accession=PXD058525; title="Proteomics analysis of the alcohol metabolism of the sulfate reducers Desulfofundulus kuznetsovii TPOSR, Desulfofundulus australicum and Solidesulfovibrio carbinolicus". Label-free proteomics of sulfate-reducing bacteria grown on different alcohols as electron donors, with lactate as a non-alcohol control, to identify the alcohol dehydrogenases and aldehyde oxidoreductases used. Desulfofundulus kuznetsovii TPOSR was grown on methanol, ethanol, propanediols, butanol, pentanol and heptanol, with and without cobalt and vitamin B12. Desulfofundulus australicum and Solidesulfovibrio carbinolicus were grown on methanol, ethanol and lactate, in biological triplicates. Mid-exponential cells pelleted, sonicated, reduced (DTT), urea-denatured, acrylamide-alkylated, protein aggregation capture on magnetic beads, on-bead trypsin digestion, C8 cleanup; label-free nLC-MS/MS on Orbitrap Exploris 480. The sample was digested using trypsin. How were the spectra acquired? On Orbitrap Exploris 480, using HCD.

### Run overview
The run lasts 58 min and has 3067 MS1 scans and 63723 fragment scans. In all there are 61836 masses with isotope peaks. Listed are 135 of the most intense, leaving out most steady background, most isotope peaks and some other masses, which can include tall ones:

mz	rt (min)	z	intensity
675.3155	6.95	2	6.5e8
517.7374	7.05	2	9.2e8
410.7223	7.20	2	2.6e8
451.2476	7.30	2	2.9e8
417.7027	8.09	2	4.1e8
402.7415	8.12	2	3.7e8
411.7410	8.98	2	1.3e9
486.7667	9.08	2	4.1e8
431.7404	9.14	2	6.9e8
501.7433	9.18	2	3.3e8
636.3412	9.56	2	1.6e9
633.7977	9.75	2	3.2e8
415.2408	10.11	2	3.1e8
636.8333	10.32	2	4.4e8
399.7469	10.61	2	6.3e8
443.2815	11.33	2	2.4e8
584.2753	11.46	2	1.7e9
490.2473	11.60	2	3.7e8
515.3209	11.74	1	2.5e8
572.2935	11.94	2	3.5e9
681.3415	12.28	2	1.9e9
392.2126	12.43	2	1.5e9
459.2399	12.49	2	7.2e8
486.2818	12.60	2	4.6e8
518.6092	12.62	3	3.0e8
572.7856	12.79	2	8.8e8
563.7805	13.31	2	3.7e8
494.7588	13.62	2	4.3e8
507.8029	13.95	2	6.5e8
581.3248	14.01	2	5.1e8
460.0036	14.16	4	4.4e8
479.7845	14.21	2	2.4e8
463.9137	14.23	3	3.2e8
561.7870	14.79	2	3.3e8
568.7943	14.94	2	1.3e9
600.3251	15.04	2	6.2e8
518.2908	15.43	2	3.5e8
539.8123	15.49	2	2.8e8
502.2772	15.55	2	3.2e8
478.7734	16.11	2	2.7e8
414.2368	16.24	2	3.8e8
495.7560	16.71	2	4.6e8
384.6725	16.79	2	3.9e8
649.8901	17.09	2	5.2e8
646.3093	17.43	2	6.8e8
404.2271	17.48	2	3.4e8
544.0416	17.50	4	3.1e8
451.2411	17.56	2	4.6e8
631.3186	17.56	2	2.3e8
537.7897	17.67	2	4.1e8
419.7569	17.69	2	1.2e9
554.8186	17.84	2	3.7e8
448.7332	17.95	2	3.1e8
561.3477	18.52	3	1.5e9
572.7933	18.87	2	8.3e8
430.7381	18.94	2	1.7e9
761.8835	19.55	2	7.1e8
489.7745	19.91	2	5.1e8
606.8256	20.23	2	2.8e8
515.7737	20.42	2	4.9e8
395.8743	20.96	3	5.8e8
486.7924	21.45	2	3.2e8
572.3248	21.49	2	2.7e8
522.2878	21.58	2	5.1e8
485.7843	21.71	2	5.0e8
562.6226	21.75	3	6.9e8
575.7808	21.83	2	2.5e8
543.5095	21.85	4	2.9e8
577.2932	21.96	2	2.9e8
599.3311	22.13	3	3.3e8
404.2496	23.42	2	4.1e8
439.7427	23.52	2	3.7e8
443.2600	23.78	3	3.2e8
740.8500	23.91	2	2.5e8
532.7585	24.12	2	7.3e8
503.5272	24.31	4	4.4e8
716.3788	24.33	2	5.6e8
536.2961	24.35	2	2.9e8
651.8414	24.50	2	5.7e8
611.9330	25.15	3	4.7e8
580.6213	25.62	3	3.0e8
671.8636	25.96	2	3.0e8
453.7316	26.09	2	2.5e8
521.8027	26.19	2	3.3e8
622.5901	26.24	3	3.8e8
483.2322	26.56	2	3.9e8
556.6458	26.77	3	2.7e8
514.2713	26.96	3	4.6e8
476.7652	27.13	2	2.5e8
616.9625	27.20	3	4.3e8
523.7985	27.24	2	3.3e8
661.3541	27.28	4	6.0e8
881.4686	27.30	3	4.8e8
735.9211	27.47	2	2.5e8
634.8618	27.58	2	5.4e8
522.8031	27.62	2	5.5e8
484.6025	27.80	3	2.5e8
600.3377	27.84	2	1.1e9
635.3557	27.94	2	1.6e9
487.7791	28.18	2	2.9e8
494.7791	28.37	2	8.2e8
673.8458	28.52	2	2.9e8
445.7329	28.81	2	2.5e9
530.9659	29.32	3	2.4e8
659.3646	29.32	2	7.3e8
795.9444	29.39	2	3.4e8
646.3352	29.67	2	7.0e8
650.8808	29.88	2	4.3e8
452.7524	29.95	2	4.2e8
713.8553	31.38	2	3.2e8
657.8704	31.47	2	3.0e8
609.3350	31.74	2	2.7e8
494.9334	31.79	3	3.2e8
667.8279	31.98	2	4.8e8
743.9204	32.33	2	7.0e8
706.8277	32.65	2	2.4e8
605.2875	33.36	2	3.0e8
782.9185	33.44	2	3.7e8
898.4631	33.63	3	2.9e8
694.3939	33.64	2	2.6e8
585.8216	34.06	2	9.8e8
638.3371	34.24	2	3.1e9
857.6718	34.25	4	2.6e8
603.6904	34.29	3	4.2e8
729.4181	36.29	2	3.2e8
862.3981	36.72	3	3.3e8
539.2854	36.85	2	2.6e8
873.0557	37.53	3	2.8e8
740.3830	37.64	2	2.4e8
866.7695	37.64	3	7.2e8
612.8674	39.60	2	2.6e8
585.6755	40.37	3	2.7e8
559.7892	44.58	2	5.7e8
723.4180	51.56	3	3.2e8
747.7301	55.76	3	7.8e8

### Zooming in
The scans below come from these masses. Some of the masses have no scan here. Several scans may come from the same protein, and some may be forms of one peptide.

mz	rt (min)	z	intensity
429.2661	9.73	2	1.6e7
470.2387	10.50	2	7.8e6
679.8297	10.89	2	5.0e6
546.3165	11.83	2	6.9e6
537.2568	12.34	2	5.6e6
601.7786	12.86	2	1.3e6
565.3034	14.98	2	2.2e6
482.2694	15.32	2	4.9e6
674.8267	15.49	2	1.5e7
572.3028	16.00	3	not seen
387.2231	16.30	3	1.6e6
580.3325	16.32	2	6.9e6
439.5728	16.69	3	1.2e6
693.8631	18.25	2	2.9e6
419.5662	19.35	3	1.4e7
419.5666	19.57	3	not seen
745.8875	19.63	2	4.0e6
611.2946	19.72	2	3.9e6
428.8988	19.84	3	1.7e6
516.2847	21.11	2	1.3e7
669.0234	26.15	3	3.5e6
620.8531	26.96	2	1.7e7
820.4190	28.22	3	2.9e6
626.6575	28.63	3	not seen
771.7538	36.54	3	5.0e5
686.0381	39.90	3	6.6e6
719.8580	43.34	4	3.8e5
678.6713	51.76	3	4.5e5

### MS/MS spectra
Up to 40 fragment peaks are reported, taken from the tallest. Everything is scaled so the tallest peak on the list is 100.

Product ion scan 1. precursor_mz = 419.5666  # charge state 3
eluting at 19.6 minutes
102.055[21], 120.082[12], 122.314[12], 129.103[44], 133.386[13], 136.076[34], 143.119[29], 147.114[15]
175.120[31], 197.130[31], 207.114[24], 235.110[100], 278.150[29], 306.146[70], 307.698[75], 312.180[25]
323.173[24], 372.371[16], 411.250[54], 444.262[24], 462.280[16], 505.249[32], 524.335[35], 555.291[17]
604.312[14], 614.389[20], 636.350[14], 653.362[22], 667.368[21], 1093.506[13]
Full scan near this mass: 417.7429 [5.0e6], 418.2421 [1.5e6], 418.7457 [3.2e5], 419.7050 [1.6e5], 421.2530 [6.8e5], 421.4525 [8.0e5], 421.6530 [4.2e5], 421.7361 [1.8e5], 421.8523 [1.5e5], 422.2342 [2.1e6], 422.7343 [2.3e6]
Explained peaks:
  175.120 y1
  312.180 y2
  411.250 y3
  524.335 y4
  505.249 b5
  604.312 b6
  636.350 y5-NH3
  102.055 E immonium
  120.082 F immonium
Peptide call: KGGFDVEIVHR [0.99]
Protein: 30S ribosomal protein S1 (C3Y92_12240, A0A4P6HRL5, Solidesulfovibrio carbinolicus)

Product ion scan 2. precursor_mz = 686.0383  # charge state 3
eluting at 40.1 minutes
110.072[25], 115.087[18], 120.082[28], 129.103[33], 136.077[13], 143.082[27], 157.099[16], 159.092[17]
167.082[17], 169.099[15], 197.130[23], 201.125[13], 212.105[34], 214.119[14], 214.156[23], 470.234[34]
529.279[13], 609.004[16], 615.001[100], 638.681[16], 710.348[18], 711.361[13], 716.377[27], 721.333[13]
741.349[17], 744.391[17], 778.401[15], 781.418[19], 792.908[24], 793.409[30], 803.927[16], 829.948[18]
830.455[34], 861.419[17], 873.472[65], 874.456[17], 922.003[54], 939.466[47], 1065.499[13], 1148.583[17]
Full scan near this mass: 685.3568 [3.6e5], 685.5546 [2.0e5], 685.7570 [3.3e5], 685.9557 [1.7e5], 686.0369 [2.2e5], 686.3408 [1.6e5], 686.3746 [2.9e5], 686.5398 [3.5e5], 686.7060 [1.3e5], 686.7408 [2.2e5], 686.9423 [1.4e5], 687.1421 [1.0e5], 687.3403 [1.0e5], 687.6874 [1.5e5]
Explained peaks:
  721.333 y6
  1148.583 y10
  716.377 y13++
  829.948 y16++
  873.472 y17++
  922.003 y18++
  615.001 y18+++
  638.681 y19+++
  143.082 b2
  214.119 b3
  115.087 a2
  830.455 y16++ M+1
Peptide call: AAAPSGGLGLLGEKLQEAMSR [0.90]
Protein: 30S ribosomal protein S1 (C3Y92_12240, A0A4P6HRL5, Solidesulfovibrio carbinolicus)

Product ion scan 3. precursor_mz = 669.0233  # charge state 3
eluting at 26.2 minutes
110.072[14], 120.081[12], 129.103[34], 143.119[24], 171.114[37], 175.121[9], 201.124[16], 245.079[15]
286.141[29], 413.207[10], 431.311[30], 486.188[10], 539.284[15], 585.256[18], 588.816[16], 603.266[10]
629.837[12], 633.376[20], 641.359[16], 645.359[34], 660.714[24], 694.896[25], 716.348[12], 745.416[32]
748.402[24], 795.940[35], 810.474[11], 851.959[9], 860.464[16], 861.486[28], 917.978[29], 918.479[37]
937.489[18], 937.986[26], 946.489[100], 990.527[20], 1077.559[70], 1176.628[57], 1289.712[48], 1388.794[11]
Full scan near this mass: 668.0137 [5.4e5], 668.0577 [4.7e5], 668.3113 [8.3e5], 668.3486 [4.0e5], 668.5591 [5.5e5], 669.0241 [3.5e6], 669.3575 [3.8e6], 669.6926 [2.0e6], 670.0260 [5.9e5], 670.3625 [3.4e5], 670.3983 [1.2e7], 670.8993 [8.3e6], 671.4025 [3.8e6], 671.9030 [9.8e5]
Explained peaks:
  431.311 y3
  633.376 y5
  748.402 y6
  861.486 y7
  990.527 y8
  1077.559 y9
  539.284 y9++
  1176.628 y10
  588.816 y10++
  1289.712 y11
  645.359 y11++
  694.896 y12++
  745.416 y13++
  795.940 y14++
  860.464 y15++
  917.978 y16++
  946.489 y17++
  171.114 b2
  286.141 b3
  716.348 b7
  129.103 y1-H2O
  937.489 y17-H2O++
  143.119 a2
  201.124 internal-TV
  245.079 internal-DE
  918.479 y16++ M+1
  937.986 y17-H2O++ M+1
Peptide call: IGDETTVIVSEIDSDKRK [0.99]
Protein: 30S ribosomal protein S1 (C3Y92_12240, A0A4P6HRL5, Solidesulfovibrio carbinolicus)

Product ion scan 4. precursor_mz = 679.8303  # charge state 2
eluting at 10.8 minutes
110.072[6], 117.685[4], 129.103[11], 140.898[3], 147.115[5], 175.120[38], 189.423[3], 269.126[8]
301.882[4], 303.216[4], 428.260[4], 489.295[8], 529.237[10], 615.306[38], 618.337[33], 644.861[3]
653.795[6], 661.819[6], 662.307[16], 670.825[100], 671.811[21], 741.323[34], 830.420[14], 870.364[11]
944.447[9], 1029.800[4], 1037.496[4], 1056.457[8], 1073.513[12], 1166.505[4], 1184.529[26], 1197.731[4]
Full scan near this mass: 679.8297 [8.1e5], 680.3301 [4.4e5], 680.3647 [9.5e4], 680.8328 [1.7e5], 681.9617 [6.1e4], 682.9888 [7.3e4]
Explained peaks:
  175.120 y1
  303.216 y2
  489.295 y3
  618.337 y4
  830.420 y6
  944.447 y7
  1073.513 y8
  615.306 y9++
  529.237 b4
  741.323 b6
  870.364 b7
  1056.457 b8
  1184.529 b9
  269.126 b2-NH3
  1166.505 b9-H2O
  670.825 precursor-H2O++
Peptide call: ERENPDEWKR [0.99]
Protein: 30S ribosomal protein S1 (C3Y92_12240, A0A4P6HRL5, Solidesulfovibrio carbinolicus)

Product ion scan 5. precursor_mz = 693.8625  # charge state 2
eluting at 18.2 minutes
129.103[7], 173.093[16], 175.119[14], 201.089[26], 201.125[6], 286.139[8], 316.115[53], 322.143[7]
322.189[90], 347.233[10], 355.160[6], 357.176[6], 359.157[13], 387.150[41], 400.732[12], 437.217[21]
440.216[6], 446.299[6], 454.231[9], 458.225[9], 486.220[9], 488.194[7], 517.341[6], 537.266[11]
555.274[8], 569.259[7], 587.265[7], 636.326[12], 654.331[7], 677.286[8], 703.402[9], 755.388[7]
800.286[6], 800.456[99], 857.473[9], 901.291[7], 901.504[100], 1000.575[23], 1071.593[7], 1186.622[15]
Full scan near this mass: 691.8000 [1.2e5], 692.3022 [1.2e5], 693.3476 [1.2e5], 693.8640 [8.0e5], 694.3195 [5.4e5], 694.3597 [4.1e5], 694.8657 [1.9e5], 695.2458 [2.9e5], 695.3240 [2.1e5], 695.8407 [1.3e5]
Explained peaks:
  347.233 y3
  446.299 y4
  517.341 y5
  703.402 y7
  800.456 y8
  400.732 y8++
  901.504 y9
  1000.575 y10
  1071.593 y11
  1186.622 y12
  201.089 b2
  316.115 b3
  387.150 b4
  486.220 b5
  587.265 b6
  129.103 y1-H2O
  569.259 b6-H2O
  173.093 a2
  359.157 a4
  458.225 a5
  201.125 internal-VT
  286.139 internal-DAV
  357.176 internal-GEAV
  454.231 internal-PGEAV
Peptide call: AEDAVTPGEAVTVK [0.99]
Protein: 30S ribosomal protein S1 (C3Y92_12240, A0A4P6HRL5, Solidesulfovibrio carbinolicus)

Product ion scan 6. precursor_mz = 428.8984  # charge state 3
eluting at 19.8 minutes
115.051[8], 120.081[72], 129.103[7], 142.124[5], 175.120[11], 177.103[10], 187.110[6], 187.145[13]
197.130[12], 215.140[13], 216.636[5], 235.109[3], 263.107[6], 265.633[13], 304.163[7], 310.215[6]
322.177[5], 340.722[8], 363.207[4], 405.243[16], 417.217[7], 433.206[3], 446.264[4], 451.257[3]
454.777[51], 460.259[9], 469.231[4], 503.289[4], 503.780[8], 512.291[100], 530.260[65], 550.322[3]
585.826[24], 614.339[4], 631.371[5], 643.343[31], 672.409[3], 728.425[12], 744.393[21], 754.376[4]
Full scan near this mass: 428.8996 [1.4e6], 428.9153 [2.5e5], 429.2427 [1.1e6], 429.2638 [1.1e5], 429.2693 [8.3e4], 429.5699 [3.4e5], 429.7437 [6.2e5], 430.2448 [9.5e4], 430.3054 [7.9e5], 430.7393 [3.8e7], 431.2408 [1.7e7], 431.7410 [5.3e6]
Explained peaks:
  175.120 y1
  340.722 y5++
  405.243 y6++
  454.777 y7++
  512.291 y8++
  585.826 y9++
  614.339 y10++
  115.051 b2
  451.257 y3-NH3
  550.322 y4-NH3
  446.264 y7-NH3++
  503.289 y8-H2O++
  503.780 y8-NH3++
  120.081 F immonium
Peptide call: GGFDVEIVHRR [0.90]
Protein: 30S ribosomal protein S1 (C3Y92_12240, A0A4P6HRL5, Solidesulfovibrio carbinolicus)
Probably mixed in: AKYPPPEELIK, 3+, precursor 428.91. Ions: b3 363.207, b4 460.259, y5 631.371, y6 728.425

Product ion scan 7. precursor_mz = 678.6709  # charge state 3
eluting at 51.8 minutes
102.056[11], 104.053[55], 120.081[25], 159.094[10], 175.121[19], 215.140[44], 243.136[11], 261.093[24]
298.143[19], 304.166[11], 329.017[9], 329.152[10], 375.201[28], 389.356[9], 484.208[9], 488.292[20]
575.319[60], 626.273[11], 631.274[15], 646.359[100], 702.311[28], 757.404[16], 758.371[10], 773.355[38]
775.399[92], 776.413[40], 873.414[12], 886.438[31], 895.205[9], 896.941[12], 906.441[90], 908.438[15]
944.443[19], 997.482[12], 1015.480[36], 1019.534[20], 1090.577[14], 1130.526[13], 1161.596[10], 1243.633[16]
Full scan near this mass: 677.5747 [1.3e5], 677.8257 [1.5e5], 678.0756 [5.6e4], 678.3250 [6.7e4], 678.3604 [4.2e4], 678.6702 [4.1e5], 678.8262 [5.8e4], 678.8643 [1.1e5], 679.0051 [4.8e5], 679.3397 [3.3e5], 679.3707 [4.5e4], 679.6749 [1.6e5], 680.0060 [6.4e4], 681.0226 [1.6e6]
Explained peaks:
  175.121 y1
  304.166 y2
  375.201 y3
  488.292 y4
  575.319 y5
  646.359 y6
  775.399 y7
  906.441 y8
  1019.534 y9
  1090.577 y10
  1161.596 y11
  243.136 b2
  873.414 b8
  944.443 b9
  1015.480 b10
  758.371 y7-NH3
  997.482 b10-H2O
  102.056 a1
  215.140 a2
  261.093 internal-ME
  298.143 internal-PAE
  484.208 internal-PAEGE
  631.274 internal-PAEGEF
  104.053 M immonium
  120.081 F immonium
Peptide call: ELPAEGEFAALMEASLAER [0.99]
Protein: 30S ribosomal protein S1 (C3Y92_12240, A0A4P6HRL5, Solidesulfovibrio carbinolicus)

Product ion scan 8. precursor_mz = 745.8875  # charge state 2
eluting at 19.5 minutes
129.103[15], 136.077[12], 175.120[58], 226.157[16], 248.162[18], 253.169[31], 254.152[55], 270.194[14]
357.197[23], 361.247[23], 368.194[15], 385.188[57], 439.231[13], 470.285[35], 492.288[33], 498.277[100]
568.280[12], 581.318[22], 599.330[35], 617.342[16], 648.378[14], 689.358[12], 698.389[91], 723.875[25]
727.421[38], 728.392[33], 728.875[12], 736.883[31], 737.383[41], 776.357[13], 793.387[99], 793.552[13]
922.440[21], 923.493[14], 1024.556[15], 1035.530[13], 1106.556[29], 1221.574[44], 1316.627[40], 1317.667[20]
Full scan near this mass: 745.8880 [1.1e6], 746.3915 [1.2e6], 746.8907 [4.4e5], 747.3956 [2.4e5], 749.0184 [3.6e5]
Explained peaks:
  175.120 y1
  568.280 y4
  793.387 y6
  922.440 y7
  1035.530 y8
  1106.556 y9
  1221.574 y10
  689.358 y11++
  270.194 b2
  698.389 b6
  923.493 b8
  1024.556 b9
  1316.627 b11
  776.357 y6-NH3
  253.169 b2-NH3
  368.194 b3-NH3
  439.231 b4-NH3
  736.883 precursor-H2O++
  737.383 precursor-NH3++
  136.077 Y immonium
Peptide call: LRDALEPQTYER [0.99]
Protein: 30S ribosomal protein S1 (C3Y92_12240, A0A4P6HRL5, Solidesulfovibrio carbinolicus)

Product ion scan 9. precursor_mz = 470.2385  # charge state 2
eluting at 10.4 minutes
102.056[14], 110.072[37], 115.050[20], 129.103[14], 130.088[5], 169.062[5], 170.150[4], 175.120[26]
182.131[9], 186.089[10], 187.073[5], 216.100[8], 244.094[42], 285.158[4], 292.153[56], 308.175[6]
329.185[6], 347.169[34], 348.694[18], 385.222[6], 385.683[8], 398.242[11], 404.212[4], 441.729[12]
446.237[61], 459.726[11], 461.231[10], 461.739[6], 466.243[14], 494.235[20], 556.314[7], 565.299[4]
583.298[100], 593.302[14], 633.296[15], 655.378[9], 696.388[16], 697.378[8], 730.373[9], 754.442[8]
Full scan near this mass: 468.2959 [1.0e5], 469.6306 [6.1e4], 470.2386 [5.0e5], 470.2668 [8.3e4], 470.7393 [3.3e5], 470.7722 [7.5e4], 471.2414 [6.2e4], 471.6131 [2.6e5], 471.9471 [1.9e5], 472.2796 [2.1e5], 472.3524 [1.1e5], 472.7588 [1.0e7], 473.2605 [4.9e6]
Explained peaks:
  175.120 y1
  347.169 y3
  446.237 y4
  583.298 y5
  292.153 y5++
  696.388 y6
  348.694 y6++
  441.729 y8++
  115.050 b2
  244.094 b3
  494.235 b5
  593.302 b6
  404.212 y7-H2O++
  216.100 a3
  466.243 a5
  461.231 precursor-H2O++
  169.062 internal-GE-H2O
  187.073 internal-GE
  102.056 E immonium
  110.072 H immonium
Peptide call: GGEIHVGDR [0.99]
Protein: 30S ribosomal protein S1 (C3Y92_12240, A0A4P6HRL5, Solidesulfovibrio carbinolicus)

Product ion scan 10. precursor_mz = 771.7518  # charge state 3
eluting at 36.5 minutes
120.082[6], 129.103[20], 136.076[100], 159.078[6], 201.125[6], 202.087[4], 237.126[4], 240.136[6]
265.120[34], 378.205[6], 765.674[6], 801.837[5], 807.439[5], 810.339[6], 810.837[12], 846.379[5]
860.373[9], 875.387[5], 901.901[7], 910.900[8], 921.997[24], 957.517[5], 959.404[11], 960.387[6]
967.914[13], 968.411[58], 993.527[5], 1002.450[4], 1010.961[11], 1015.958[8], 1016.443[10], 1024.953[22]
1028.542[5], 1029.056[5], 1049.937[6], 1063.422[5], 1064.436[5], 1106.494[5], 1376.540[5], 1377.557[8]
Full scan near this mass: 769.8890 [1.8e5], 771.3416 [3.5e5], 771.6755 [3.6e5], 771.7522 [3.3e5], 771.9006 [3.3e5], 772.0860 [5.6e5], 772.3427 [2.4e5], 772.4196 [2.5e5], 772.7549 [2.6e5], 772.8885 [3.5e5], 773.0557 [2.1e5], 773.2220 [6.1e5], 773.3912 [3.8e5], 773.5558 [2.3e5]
Explained peaks:
  921.997 y18++
  957.517 y19++
  1028.542 y21++
  240.136 b2-H2O
Peptide call: EKAAAPSGGLGLLGEKLQEAMSR [0.60]; alternatively anything else [0.40]
Protein: 30S ribosomal protein S1 (C3Y92_12240, A0A4P6HRL5, Solidesulfovibrio carbinolicus), if the peptide is right

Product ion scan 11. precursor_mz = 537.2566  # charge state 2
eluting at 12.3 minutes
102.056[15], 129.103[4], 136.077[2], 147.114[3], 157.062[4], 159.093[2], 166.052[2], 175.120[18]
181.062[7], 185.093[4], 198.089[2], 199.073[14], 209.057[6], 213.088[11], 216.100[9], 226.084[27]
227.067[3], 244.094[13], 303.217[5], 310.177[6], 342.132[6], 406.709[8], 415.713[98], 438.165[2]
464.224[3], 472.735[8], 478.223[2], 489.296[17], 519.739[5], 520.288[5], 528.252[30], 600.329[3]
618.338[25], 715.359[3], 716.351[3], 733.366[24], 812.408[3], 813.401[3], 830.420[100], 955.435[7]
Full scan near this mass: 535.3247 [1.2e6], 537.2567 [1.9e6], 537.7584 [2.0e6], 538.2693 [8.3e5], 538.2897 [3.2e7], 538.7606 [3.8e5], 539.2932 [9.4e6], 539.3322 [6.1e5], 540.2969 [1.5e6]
Relative to scan 4, this peptide measures about 285.15 Da lighter. Recurring here: scan 4's y1, y2, y3, y4 and y6. Moved by the same mass, divided by the ion's charge: that scan's b4 to 244.094 (b2 here), y9++ to 472.735 (y7++ here).
Explained peaks:
  175.120 y1
  303.217 y2
  489.296 y3
  618.338 y4
  733.366 y5
  830.420 y6
  415.713 y6++
  472.735 y7++
  244.094 b2
  600.329 y4-H2O
  715.359 y5-H2O
  812.408 y6-H2O
  406.709 y6-H2O++
  464.224 y7-NH3++
  226.084 b2-H2O
  227.067 b2-NH3
  438.165 b4-H2O
  102.056 a1
  216.100 a2
  528.252 precursor-H2O++
  185.093 internal-PD-CO
  213.088 internal-PD
  342.132 internal-PDE
  159.093 W immonium
Peptide call: ENPDEWKR [0.99]
Protein: 30S ribosomal protein S1 (C3Y92_12240, A0A4P6HRL5, Solidesulfovibrio carbinolicus)

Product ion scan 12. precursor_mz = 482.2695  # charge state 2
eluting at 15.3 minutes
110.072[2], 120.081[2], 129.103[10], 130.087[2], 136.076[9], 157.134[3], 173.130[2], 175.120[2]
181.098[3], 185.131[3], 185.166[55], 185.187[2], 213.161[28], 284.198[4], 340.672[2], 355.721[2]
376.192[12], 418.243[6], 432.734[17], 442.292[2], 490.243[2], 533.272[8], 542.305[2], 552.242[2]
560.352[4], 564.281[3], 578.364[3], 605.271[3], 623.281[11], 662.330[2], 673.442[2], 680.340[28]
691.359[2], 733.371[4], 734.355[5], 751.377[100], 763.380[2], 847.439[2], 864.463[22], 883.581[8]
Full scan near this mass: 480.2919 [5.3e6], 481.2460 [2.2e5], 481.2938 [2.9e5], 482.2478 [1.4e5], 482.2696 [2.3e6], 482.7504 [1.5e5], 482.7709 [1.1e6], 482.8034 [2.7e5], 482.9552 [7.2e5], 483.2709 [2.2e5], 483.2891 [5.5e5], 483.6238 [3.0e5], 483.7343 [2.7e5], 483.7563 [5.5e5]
Explained peaks:
  418.243 y3
  533.272 y4
  680.340 y5
  340.672 y5++
  751.377 y6
  376.192 y6++
  864.463 y7
  432.734 y7++
  213.161 b2
  284.198 b3
  129.103 y1-H2O
  130.087 y1-NH3
  662.330 y5-H2O
  733.371 y6-H2O
  734.355 y6-NH3
  847.439 y7-NH3
  185.166 a2
  157.134 internal-LA-CO
  185.131 internal-LA
  490.243 internal-AFDR
  120.081 F immonium
Peptide call: VLAFDRDK [0.99]
Protein: 30S ribosomal protein S1 (C3Y92_12240, A0A4P6HRL5, Solidesulfovibrio carbinolicus)
Probably mixed in: YQSGKPIISGLKR, 3+, precursor 482.96. Ions: y1 175.120, y5 560.352, b5 564.281, y6 673.442, y8 883.581

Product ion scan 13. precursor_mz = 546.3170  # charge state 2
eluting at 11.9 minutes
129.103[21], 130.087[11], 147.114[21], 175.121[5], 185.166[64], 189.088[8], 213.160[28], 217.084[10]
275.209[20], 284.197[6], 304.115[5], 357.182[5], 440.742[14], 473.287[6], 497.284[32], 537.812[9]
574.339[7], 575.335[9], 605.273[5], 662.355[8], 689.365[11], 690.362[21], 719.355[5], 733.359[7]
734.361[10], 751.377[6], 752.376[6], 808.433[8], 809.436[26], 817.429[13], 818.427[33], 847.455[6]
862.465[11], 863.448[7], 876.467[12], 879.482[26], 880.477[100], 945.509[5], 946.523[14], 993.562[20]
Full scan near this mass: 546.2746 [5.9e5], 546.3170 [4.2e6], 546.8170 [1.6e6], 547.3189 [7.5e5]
Relative to scan 12, this peptide measures about 128.10 Da heavier. Shared peaks include scan 12's b2 and b3. Moved by the same mass: scan 12's y5 to 808.433 (y6 here), y6 to 879.482 (y7 here).
Explained peaks:
  147.114 y1
  275.209 y2
  808.433 y6
  879.482 y7
  213.160 b2
  284.197 b3
  817.429 b7
  945.509 b8
  129.103 y1-H2O
  130.087 y1-NH3
  185.166 a2
Peptide call: VLAFDRDKK [0.98]
Protein: 30S ribosomal protein S1 (C3Y92_12240, A0A4P6HRL5, Solidesulfovibrio carbinolicus)

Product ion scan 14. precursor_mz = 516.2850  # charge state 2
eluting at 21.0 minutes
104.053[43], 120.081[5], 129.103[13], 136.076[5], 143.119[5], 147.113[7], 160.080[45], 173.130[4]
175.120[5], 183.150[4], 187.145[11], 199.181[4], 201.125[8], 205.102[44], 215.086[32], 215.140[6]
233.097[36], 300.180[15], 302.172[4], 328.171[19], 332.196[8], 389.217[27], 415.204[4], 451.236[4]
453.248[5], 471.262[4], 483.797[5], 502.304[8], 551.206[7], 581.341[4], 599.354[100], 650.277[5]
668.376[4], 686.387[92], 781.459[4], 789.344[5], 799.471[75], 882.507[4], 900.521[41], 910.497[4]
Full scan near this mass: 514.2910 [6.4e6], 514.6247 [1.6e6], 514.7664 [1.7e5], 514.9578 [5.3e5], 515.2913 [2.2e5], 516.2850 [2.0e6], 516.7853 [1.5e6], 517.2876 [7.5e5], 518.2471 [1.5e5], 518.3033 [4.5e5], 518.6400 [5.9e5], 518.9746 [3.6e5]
Explained peaks:
  147.113 y1
  332.196 y3
  389.217 y4
  502.304 y5
  599.354 y6
  300.180 y6++
  686.387 y7
  799.471 y8
  900.521 y9
  233.097 b2
  129.103 y1-H2O
  668.376 y7-H2O
  781.459 y8-H2O
  882.507 y9-H2O
  215.086 b2-H2O
  328.171 b3-H2O
  415.204 b4-H2O
  205.102 a2
  173.130 internal-LS-CO
  187.145 internal-TL-CO
  201.125 internal-LS
  215.140 internal-TL
  302.172 internal-TLS
  453.248 internal-PIGGQ
  104.053 M immonium
Peptide call: MTLSPIGGQK [0.99]
Protein: 30S ribosomal protein S1 (C3Y92_12240, A0A4P6HRL5, Solidesulfovibrio carbinolicus)

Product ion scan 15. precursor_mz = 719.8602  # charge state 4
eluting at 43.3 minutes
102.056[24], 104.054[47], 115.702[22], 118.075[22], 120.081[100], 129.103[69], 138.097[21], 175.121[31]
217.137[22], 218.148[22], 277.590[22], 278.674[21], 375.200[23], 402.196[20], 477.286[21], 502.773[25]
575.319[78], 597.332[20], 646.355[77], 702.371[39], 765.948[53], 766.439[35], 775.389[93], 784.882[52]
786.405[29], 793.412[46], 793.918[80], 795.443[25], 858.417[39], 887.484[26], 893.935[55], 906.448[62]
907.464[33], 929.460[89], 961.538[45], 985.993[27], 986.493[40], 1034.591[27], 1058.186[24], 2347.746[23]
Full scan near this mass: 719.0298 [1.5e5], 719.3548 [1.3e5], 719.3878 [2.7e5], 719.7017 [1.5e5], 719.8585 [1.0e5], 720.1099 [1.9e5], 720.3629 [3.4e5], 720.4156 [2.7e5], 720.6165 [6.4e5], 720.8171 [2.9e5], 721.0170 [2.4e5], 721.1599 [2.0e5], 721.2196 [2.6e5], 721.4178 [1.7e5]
Compared with scan 7, this peptide measures about 842.42 Da heavier. The peaks in common include scan 7's y1, y3, y5, y6, y7 and y8.
Explained peaks:
  175.121 y1
  375.200 y3
  575.319 y5
  646.355 y6
  775.389 y7
  906.448 y8
  402.196 b4
  784.882 b15++
  858.417 b16++
  893.935 b17++
  929.460 b18++
  985.993 b19++
  102.056 E immonium
  104.054 M immonium
  120.081 F immonium
  986.493 b19++ M+1
Peptide call: ADKSPDTKELPAEGEFAALMEASLAER [0.90]
Protein: 30S ribosomal protein S1 (C3Y92_12240, A0A4P6HRL5, Solidesulfovibrio carbinolicus)

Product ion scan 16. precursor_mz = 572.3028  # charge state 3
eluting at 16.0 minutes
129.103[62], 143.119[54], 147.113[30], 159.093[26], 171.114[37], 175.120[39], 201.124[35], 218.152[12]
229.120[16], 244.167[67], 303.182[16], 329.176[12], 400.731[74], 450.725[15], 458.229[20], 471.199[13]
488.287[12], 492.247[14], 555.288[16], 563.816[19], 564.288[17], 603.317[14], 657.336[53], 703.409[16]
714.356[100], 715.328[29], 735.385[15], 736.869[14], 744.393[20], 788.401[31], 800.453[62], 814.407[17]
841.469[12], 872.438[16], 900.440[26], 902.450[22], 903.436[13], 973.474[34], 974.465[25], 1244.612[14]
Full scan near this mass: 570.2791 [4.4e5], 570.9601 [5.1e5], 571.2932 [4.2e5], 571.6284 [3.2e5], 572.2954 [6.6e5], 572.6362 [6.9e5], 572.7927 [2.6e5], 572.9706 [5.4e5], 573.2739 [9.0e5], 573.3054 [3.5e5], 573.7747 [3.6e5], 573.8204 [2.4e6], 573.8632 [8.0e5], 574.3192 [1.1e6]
Against scan 5, the neutral mass is about 328.18 Da heavier. Shared peaks include that scan's y7, y8 and y8++. Moved by the same mass: scan 5's b4 to 715.328 (b7 here), b5 to 814.407 (b8 here).
Explained peaks:
  147.113 y1
  703.409 y7
  800.453 y8
  400.731 y8++
  329.176 b3
  715.328 b7
  814.407 b8
  458.229 b9++
  129.103 y1-H2O
Peptide call: AEKAEDAVTPGEAVTVK [0.90]
Protein: 30S ribosomal protein S1 (C3Y92_12240, A0A4P6HRL5, Solidesulfovibrio carbinolicus)

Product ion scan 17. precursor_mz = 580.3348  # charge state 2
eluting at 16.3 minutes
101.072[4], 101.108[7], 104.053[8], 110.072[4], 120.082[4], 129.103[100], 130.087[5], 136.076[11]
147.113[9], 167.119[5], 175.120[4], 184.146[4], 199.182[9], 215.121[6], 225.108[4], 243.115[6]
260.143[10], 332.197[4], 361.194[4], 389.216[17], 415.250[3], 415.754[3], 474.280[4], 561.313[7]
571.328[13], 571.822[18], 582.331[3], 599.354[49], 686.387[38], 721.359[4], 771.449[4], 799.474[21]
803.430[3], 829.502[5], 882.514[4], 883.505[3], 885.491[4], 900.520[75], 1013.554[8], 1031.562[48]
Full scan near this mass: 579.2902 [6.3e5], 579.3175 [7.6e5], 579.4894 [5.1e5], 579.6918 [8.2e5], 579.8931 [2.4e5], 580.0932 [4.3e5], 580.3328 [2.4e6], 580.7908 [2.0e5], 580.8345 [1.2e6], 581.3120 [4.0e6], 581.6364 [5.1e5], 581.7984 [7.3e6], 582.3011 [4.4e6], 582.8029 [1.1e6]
Relative to scan 14, the neutral mass is about 128.10 Da heavier. Shared peaks include scan 14's y1, y3, y4, y6, y7, y8 and y9. Moved by the same mass: that scan's b2 to 361.194 (b3 here).
Explained peaks:
  147.113 y1
  332.197 y3
  389.216 y4
  599.354 y6
  686.387 y7
  799.474 y8
  900.520 y9
  1031.562 y10
  260.143 b2
  361.194 b3
  474.280 b4
  561.313 b5
  771.449 b7
  885.491 b9
  1013.554 b10
  129.103 y1-H2O
  130.087 y1-NH3
  582.331 y6-NH3
  882.514 y9-H2O
  883.505 y9-NH3
  243.115 b2-NH3
  101.108 a1
  571.328 precursor-H2O++
  571.822 precursor-NH3++
  101.072 Q immonium
  104.053 M immonium
Peptide call: KMTLSPIGGQK [0.99]
Protein: 30S ribosomal protein S1 (C3Y92_12240, A0A4P6HRL5, Solidesulfovibrio carbinolicus)

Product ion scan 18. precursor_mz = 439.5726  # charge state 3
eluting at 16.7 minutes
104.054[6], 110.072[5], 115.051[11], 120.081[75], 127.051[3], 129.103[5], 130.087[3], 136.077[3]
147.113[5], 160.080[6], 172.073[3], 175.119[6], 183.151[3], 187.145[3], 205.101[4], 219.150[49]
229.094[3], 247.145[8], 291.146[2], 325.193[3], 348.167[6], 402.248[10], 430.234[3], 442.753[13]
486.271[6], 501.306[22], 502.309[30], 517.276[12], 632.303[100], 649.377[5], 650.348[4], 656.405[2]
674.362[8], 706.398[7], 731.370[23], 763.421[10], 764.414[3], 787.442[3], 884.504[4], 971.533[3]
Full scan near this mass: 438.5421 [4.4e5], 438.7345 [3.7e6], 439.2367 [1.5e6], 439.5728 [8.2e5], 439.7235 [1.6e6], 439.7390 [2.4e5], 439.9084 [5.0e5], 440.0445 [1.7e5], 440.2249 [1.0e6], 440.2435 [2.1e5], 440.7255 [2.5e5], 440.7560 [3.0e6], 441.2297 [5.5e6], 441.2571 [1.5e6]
Compared with scan 14, the neutral mass is about 285.14 Da heavier. Moved by the same mass, divided by the ion's charge: scan 14's y4 to 674.362 (y6 here), y5 to 787.442 (y7 here), y6 to 884.504 (y8 here), y6++ to 442.753 (y8++ here), y7 to 971.533 (y9 here).
Explained peaks:
  175.119 y1
  674.362 y6
  787.442 y7
  884.504 y8
  442.753 y8++
  971.533 y9
  486.271 y9++
  205.101 a2
  104.054 M immonium
Peptide call: MTLSPIGGQKER [0.90]
Protein: 30S ribosomal protein S1 (C3Y92_12240, A0A4P6HRL5, Solidesulfovibrio carbinolicus)

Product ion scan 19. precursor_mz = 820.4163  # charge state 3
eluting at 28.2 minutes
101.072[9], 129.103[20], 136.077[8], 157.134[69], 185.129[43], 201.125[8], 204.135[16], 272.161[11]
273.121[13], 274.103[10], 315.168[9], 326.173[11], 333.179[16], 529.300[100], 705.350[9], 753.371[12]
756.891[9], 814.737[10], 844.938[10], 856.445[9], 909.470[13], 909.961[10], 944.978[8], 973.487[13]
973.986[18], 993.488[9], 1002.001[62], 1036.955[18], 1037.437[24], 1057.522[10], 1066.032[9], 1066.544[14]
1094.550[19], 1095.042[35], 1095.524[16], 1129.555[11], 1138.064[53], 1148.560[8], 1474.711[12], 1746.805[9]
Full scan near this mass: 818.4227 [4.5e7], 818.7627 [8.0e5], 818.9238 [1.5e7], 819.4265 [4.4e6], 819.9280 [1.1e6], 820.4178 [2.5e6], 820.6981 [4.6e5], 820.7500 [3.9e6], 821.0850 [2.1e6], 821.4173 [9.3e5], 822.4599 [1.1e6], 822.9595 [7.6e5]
Explained peaks:
  204.135 y2
  333.179 y3
  529.300 y5
  856.445 y8
  1148.560 y10
  844.938 y15++
  909.470 y16++
  944.978 y17++
  973.487 y18++
  1002.001 y19++
  1066.032 y20++
  1094.550 y21++
  1138.064 y22++
  185.129 b2
  272.161 b3
  129.103 y1-H2O
  315.168 y3-H2O
  993.488 y19-NH3++
  1057.522 y20-NH3++
  1129.555 y22-NH3++
  157.134 a2
  814.737 precursor-NH3+++
  201.125 internal-LS
  273.121 internal-SGQ
  326.173 internal-PVE
  101.072 Q immonium
  136.077 Y immonium
  973.986 y18++ M+1
  1095.042 y21++ M+1
Peptide call: ALSGQGGAEALREAYENNVPVEGK [0.99]
Protein: 30S ribosomal protein S1 (C3Y92_12240, A0A4P6HRL5, Solidesulfovibrio carbinolicus)

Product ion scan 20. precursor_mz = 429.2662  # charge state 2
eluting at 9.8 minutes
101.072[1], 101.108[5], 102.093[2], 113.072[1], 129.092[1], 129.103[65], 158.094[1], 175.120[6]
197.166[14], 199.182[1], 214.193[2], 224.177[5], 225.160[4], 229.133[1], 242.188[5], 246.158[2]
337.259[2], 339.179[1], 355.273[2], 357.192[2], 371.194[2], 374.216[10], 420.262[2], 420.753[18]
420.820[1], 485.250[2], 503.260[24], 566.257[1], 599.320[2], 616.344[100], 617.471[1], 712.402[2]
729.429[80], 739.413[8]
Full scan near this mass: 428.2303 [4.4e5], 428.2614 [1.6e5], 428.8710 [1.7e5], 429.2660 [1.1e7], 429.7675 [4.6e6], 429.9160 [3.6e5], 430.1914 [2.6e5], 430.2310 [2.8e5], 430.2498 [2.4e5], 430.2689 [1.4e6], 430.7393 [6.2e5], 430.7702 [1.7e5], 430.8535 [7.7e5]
Explained peaks:
  175.120 y1
  246.158 y2
  374.216 y3
  503.260 y4
  616.344 y5
  729.429 y6
  242.188 b2
  355.273 b3
  158.094 y1-NH3
  229.133 y2-NH3
  357.192 y3-NH3
  485.250 y4-H2O
  599.320 y5-NH3
  712.402 y6-NH3
  224.177 b2-H2O
  225.160 b2-NH3
  337.259 b3-H2O
  101.108 a1
  214.193 a2
  420.262 precursor-H2O++
  420.753 precursor-NH3++
  371.194 internal-LEQ
  101.072 Q immonium
Peptide call: KLLEQAR [0.99]
Protein: 30S ribosomal protein S1 (C3Y92_12240, A0A4P6HRL5, Solidesulfovibrio carbinolicus)

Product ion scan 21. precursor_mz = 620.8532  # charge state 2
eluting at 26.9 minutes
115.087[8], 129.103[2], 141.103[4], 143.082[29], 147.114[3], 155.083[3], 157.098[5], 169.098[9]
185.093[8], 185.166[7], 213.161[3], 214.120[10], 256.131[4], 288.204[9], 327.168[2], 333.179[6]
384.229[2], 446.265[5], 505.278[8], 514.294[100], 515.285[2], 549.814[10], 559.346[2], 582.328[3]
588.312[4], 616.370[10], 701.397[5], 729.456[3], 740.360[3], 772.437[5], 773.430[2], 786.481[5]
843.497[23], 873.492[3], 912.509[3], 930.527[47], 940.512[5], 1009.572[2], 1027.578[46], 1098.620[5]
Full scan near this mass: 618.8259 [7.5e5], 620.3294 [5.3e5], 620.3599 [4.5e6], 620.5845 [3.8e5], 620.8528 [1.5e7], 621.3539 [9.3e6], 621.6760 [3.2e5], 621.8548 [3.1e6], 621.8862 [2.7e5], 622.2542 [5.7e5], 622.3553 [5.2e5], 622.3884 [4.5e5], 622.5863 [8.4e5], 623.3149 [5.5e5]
Compared with scan 2, this peptide measures about 815.40 Da lighter. Shared peaks include scan 2's b2 and b3. Shifted by that mass, divided by the ion's charge: that scan's y10 to 333.179 (y3 here), y18++ to 514.294 (y11++ here).
Explained peaks:
  147.114 y1
  333.179 y3
  446.265 y4
  559.346 y5
  616.370 y6
  729.456 y7
  786.481 y8
  843.497 y9
  930.527 y10
  1027.578 y11
  514.294 y11++
  1098.620 y12
  549.814 y12++
  143.082 b2
  214.120 b3
  129.103 y1-H2O
  1009.572 y11-H2O
  115.087 a2
  141.103 internal-AP-CO
  157.098 internal-PS-CO
  169.098 internal-AP
  185.093 internal-PS
  256.131 internal-APS
  327.168 internal-AAPS
Peptide call: AAAPSGGLGLLGEK [0.99]
Protein: 30S ribosomal protein S1 (C3Y92_12240, A0A4P6HRL5, Solidesulfovibrio carbinolicus)

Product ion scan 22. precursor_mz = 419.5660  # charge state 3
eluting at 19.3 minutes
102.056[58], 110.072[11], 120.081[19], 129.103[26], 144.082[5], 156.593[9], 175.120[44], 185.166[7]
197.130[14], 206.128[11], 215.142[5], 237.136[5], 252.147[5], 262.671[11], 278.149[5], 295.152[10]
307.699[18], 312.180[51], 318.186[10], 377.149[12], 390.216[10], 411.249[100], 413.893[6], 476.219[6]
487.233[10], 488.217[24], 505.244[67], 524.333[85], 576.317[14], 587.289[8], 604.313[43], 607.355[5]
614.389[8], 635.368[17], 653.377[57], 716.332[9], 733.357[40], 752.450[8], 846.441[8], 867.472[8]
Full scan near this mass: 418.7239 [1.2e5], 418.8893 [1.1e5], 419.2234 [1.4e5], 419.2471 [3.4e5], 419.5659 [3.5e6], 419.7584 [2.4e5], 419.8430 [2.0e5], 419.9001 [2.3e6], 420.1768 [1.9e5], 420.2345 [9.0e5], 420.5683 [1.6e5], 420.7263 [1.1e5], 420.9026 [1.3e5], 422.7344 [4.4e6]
Same precursor as scan 1 and at about the same time. Recurring here: that scan's b5, b6, y1, y2, y3 and y4.
Explained peaks:
  175.120 y1
  312.180 y2
  156.593 y2++
  411.249 y3
  206.128 y3++
  524.333 y4
  262.671 y4++
  653.377 y5
  752.450 y6
  867.472 y7
  390.216 b4
  505.244 b5
  604.313 b6
  733.357 b7
  846.441 b8
  295.152 y2-NH3
  635.368 y5-H2O
  318.186 y5-H2O++
  487.233 b5-H2O
  488.217 b5-NH3
  587.289 b6-NH3
  716.332 b7-NH3
  576.317 a6
  413.893 precursor-NH3+++
  237.136 internal-VH
  377.149 internal-GGFD
  102.056 E immonium
  110.072 H immonium
  120.081 F immonium
Peptide call: KGGFDVEIVHR [0.99]
Protein: 30S ribosomal protein S1 (C3Y92_12240, A0A4P6HRL5, Solidesulfovibrio carbinolicus)

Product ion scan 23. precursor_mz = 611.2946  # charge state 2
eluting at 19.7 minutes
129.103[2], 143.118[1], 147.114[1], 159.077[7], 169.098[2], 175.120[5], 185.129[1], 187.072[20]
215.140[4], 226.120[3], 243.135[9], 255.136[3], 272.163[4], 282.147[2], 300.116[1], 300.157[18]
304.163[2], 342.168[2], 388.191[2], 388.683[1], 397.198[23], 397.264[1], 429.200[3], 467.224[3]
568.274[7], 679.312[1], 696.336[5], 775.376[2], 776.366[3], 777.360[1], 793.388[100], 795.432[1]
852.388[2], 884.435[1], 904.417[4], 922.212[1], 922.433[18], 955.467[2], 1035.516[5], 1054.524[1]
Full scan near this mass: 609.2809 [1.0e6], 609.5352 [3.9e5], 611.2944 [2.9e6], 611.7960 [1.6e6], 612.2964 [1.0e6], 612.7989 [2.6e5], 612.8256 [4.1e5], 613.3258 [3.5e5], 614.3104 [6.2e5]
Compared with scan 8, the neutral mass is about 269.19 Da lighter. Shared peaks include scan 8's y1, y4, y6, y7 and y8. Moved by the same mass: scan 8's b6 to 429.200 (b4 here).
Explained peaks:
  175.120 y1
  304.163 y2
  467.224 y3
  568.274 y4
  696.336 y5
  793.388 y6
  397.198 y6++
  922.433 y7
  1035.516 y8
  187.072 b2
  300.157 b3
  429.200 b4
  679.312 y5-NH3
  775.376 y6-H2O
  776.366 y6-NH3
  388.191 y6-H2O++
  388.683 y6-NH3++
  904.417 y7-H2O
  282.147 b3-H2O
  159.077 a2
  272.163 a3
  185.129 internal-AL
  215.140 internal-LE-CO
  226.120 internal-PQ
  243.135 internal-LE
Peptide call: DALEPQTYER [0.99]
Protein: 30S ribosomal protein S1 (C3Y92_12240, A0A4P6HRL5, Solidesulfovibrio carbinolicus)

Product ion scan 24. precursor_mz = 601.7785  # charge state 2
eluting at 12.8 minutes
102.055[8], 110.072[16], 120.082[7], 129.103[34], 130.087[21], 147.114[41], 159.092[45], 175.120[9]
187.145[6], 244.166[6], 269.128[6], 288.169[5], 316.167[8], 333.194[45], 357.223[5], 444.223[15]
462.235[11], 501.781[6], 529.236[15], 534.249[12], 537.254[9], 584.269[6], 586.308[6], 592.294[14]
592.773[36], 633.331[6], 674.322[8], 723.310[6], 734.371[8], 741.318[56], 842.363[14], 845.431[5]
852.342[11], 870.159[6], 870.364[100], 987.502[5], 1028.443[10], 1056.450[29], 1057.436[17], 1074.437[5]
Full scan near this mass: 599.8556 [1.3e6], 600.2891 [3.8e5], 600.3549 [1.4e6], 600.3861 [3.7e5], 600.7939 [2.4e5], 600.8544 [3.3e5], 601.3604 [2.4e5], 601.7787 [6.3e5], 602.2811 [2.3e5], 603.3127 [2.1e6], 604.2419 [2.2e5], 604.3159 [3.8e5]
Compared with scan 4, the neutral mass is about 156.10 Da lighter. The peaks in common include that scan's b4, b6, b7 and b8. Moved by the same mass, divided by the ion's charge: that scan's y2 to 147.114 (y1 here), y3 to 333.194 (y2 here), y4 to 462.235 (y3 here), y6 to 674.322 (y5 here), y9++ to 537.254 (y8++ here).
Explained peaks:
  147.114 y1
  333.194 y2
  462.235 y3
  674.322 y5
  537.254 y8++
  529.236 b4
  741.318 b6
  870.364 b7
  1056.450 b8
  129.103 y1-H2O
  130.087 y1-NH3
  316.167 y2-NH3
  444.223 y3-H2O
  269.128 b2-NH3
  723.310 b6-H2O
  852.342 b7-H2O
  102.055 a1
  842.363 a7
  1028.443 a8
  592.773 precursor-H2O++
  159.092 W immonium
Peptide call: ERENPDEWK [0.99]
Protein: 30S ribosomal protein S1 (C3Y92_12240, A0A4P6HRL5, Solidesulfovibrio carbinolicus)

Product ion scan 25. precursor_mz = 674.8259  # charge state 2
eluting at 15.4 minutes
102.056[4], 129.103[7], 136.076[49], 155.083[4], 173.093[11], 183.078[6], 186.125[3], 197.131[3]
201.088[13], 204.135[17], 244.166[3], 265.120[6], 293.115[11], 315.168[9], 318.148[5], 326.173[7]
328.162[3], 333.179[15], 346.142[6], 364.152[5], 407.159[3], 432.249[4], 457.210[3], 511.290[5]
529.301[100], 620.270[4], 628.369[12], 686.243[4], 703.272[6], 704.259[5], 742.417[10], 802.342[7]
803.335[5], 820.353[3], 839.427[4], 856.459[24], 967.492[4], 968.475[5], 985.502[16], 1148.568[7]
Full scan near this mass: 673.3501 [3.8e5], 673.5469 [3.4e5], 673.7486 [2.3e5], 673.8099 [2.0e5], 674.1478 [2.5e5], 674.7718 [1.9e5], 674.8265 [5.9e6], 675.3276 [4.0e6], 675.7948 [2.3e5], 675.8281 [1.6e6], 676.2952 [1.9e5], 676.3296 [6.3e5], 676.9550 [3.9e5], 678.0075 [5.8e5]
Relative to scan 19, the neutral mass is about 1110.59 Da lighter. Shared peaks include scan 19's y2, y3, y5, y8 and y10.
Explained peaks:
  204.135 y2
  333.179 y3
  432.249 y4
  529.301 y5
  628.369 y6
  742.417 y7
  856.459 y8
  985.502 y9
  1148.568 y10
  201.088 b2
  364.152 b3
  820.353 b7
  129.103 y1-H2O
  186.125 y2-H2O
  315.168 y3-H2O
  511.290 y5-H2O
  839.427 y8-NH3
  967.492 y9-H2O
  968.475 y9-NH3
  183.078 b2-H2O
  346.142 b3-H2O
  703.272 b6-H2O
  704.259 b6-NH3
  802.342 b7-H2O
  102.056 a1
  173.093 a2
  197.131 internal-VP
  265.120 internal-YE-CO
  293.115 internal-YE
  326.173 internal-PVE
  328.162 internal-NNV
  407.159 internal-YEN
  457.210 internal-ENNV
  136.076 Y immonium
Peptide call: EAYENNVPVEGK [0.99]
Protein: 30S ribosomal protein S1 (C3Y92_12240, A0A4P6HRL5, Solidesulfovibrio carbinolicus)

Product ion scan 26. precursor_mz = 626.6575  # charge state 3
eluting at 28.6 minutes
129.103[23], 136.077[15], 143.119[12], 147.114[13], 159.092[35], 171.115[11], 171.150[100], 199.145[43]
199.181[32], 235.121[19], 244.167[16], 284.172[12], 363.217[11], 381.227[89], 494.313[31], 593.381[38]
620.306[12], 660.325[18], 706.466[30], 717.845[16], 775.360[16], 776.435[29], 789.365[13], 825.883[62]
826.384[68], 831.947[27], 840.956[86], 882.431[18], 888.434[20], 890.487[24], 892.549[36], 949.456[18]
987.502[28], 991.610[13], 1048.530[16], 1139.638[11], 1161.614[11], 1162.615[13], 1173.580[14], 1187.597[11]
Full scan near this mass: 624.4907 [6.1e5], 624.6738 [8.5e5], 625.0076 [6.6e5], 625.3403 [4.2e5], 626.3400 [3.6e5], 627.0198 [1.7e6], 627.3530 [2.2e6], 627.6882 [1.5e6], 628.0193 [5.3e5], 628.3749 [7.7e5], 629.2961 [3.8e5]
Explained peaks:
  620.306 y5
  949.456 y8
  1048.530 y9
  1161.614 y10
  882.431 y16++
  171.115 b2
  143.119 a2
  1162.615 y10 M+1
Peptide call: IGDETTVIVSEIDSDKR as its M+1 isotope [0.85]; alternatively anything else [0.15]
Protein: 30S ribosomal protein S1 (C3Y92_12240, A0A4P6HRL5, Solidesulfovibrio carbinolicus)

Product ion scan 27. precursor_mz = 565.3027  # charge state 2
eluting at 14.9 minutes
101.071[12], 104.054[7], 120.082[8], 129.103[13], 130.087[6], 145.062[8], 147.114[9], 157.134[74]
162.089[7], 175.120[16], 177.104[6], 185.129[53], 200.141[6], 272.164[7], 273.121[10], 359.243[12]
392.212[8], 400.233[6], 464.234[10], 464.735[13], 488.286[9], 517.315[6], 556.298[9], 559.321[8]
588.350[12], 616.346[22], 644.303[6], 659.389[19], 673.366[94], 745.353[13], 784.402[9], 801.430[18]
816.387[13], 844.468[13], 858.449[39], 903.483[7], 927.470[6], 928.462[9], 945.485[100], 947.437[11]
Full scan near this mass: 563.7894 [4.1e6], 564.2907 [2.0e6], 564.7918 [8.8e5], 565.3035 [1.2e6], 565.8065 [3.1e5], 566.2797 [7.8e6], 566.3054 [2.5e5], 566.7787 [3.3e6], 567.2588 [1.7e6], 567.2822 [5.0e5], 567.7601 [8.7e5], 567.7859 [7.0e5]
Explained peaks:
  175.120 y1
  359.243 y3
  488.286 y4
  559.321 y5
  616.346 y6
  673.366 y7
  801.430 y8
  858.449 y9
  945.485 y10
  185.129 b2
  272.164 b3
  784.402 y8-NH3
  392.212 y8-H2O++
  927.470 y10-H2O
  928.462 y10-NH3
  464.234 y10-H2O++
  464.735 y10-NH3++
  157.134 a2
  556.298 precursor-H2O++
  145.062 internal-SG
  273.121 internal-SGQ
  101.071 Q immonium
Peptide call: ALSGQGGAEALR [0.99]
Protein: 30S ribosomal protein S1 (C3Y92_12240, A0A4P6HRL5, Solidesulfovibrio carbinolicus)
Probably mixed in: LAMATDEPQR, 2+, precursor 566.28. Ions: y3 400.233, y5 644.303, y6 745.353, y7 816.387, y8 947.437

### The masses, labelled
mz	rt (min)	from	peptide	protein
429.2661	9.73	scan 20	KLLEQAR	30S ribosomal protein S1 (A0A4P6HRL5)
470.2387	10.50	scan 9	GGEIHVGDR	30S ribosomal protein S1 (A0A4P6HRL5)
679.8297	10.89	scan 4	ERENPDEWKR	30S ribosomal protein S1 (A0A4P6HRL5)
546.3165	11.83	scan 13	VLAFDRDKK	30S ribosomal protein S1 (A0A4P6HRL5)
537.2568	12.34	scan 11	ENPDEWKR	30S ribosomal protein S1 (A0A4P6HRL5)
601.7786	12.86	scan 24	ERENPDEWK	30S ribosomal protein S1 (A0A4P6HRL5)
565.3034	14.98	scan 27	ALSGQGGAEALR	30S ribosomal protein S1 (A0A4P6HRL5)
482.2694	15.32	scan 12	VLAFDRDK	30S ribosomal protein S1 (A0A4P6HRL5)
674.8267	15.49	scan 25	EAYENNVPVEGK	30S ribosomal protein S1 (A0A4P6HRL5)
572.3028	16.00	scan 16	AEKAEDAVTPGEAVTVK	30S ribosomal protein S1 (A0A4P6HRL5)
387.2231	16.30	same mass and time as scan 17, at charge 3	KMTLSPIGGQK	30S ribosomal protein S1 (A0A4P6HRL5)
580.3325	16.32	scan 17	KMTLSPIGGQK	30S ribosomal protein S1 (A0A4P6HRL5)
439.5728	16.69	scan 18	MTLSPIGGQKER	30S ribosomal protein S1 (A0A4P6HRL5)
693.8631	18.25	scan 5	AEDAVTPGEAVTVK	30S ribosomal protein S1 (A0A4P6HRL5)
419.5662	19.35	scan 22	KGGFDVEIVHR	30S ribosomal protein S1 (A0A4P6HRL5)
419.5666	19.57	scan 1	KGGFDVEIVHR	30S ribosomal protein S1 (A0A4P6HRL5)
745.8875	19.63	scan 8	LRDALEPQTYER	30S ribosomal protein S1 (A0A4P6HRL5)
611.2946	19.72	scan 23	DALEPQTYER	30S ribosomal protein S1 (A0A4P6HRL5)
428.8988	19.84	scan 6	GGFDVEIVHRR	30S ribosomal protein S1 (A0A4P6HRL5)
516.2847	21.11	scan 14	MTLSPIGGQK	30S ribosomal protein S1 (A0A4P6HRL5)
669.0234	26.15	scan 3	IGDETTVIVSEIDSDKRK	30S ribosomal protein S1 (A0A4P6HRL5)
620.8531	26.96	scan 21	AAAPSGGLGLLGEK	30S ribosomal protein S1 (A0A4P6HRL5)
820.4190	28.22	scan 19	ALSGQGGAEALREAYENNVPVEGK	30S ribosomal protein S1 (A0A4P6HRL5)
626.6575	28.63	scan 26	IGDETTVIVSEIDSDKR as its M+1 isotope	30S ribosomal protein S1 (A0A4P6HRL5)
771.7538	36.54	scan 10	EKAAAPSGGLGLLGEKLQEAMSR (uncertain)	30S ribosomal protein S1 (A0A4P6HRL5), if the peptide is right
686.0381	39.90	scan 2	AAAPSGGLGLLGEKLQEAMSR	30S ribosomal protein S1 (A0A4P6HRL5)
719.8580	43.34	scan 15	ADKSPDTKELPAEGEFAALMEASLAER	30S ribosomal protein S1 (A0A4P6HRL5)
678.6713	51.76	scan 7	ELPAEGEFAALMEASLAER	30S ribosomal protein S1 (A0A4P6HRL5)

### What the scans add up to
- Scans 1, 2, 3, 4, 5, 6, 7, 8, 9, 11, 12, 13, 14, 15, 16, 17, 18, 19, 20, 21, 22, 23, 24, 25, 26 and 27: 25 peptides of 30S ribosomal protein S1 (C3Y92_12240, A0A4P6HRL5, Solidesulfovibrio carbinolicus). These scans cover residues 2-37, 99-122, 128-139, 183-189, 240-265, 411-422, 425-462 and 469-489 of its 492 residues. Scan 10 may belong here too.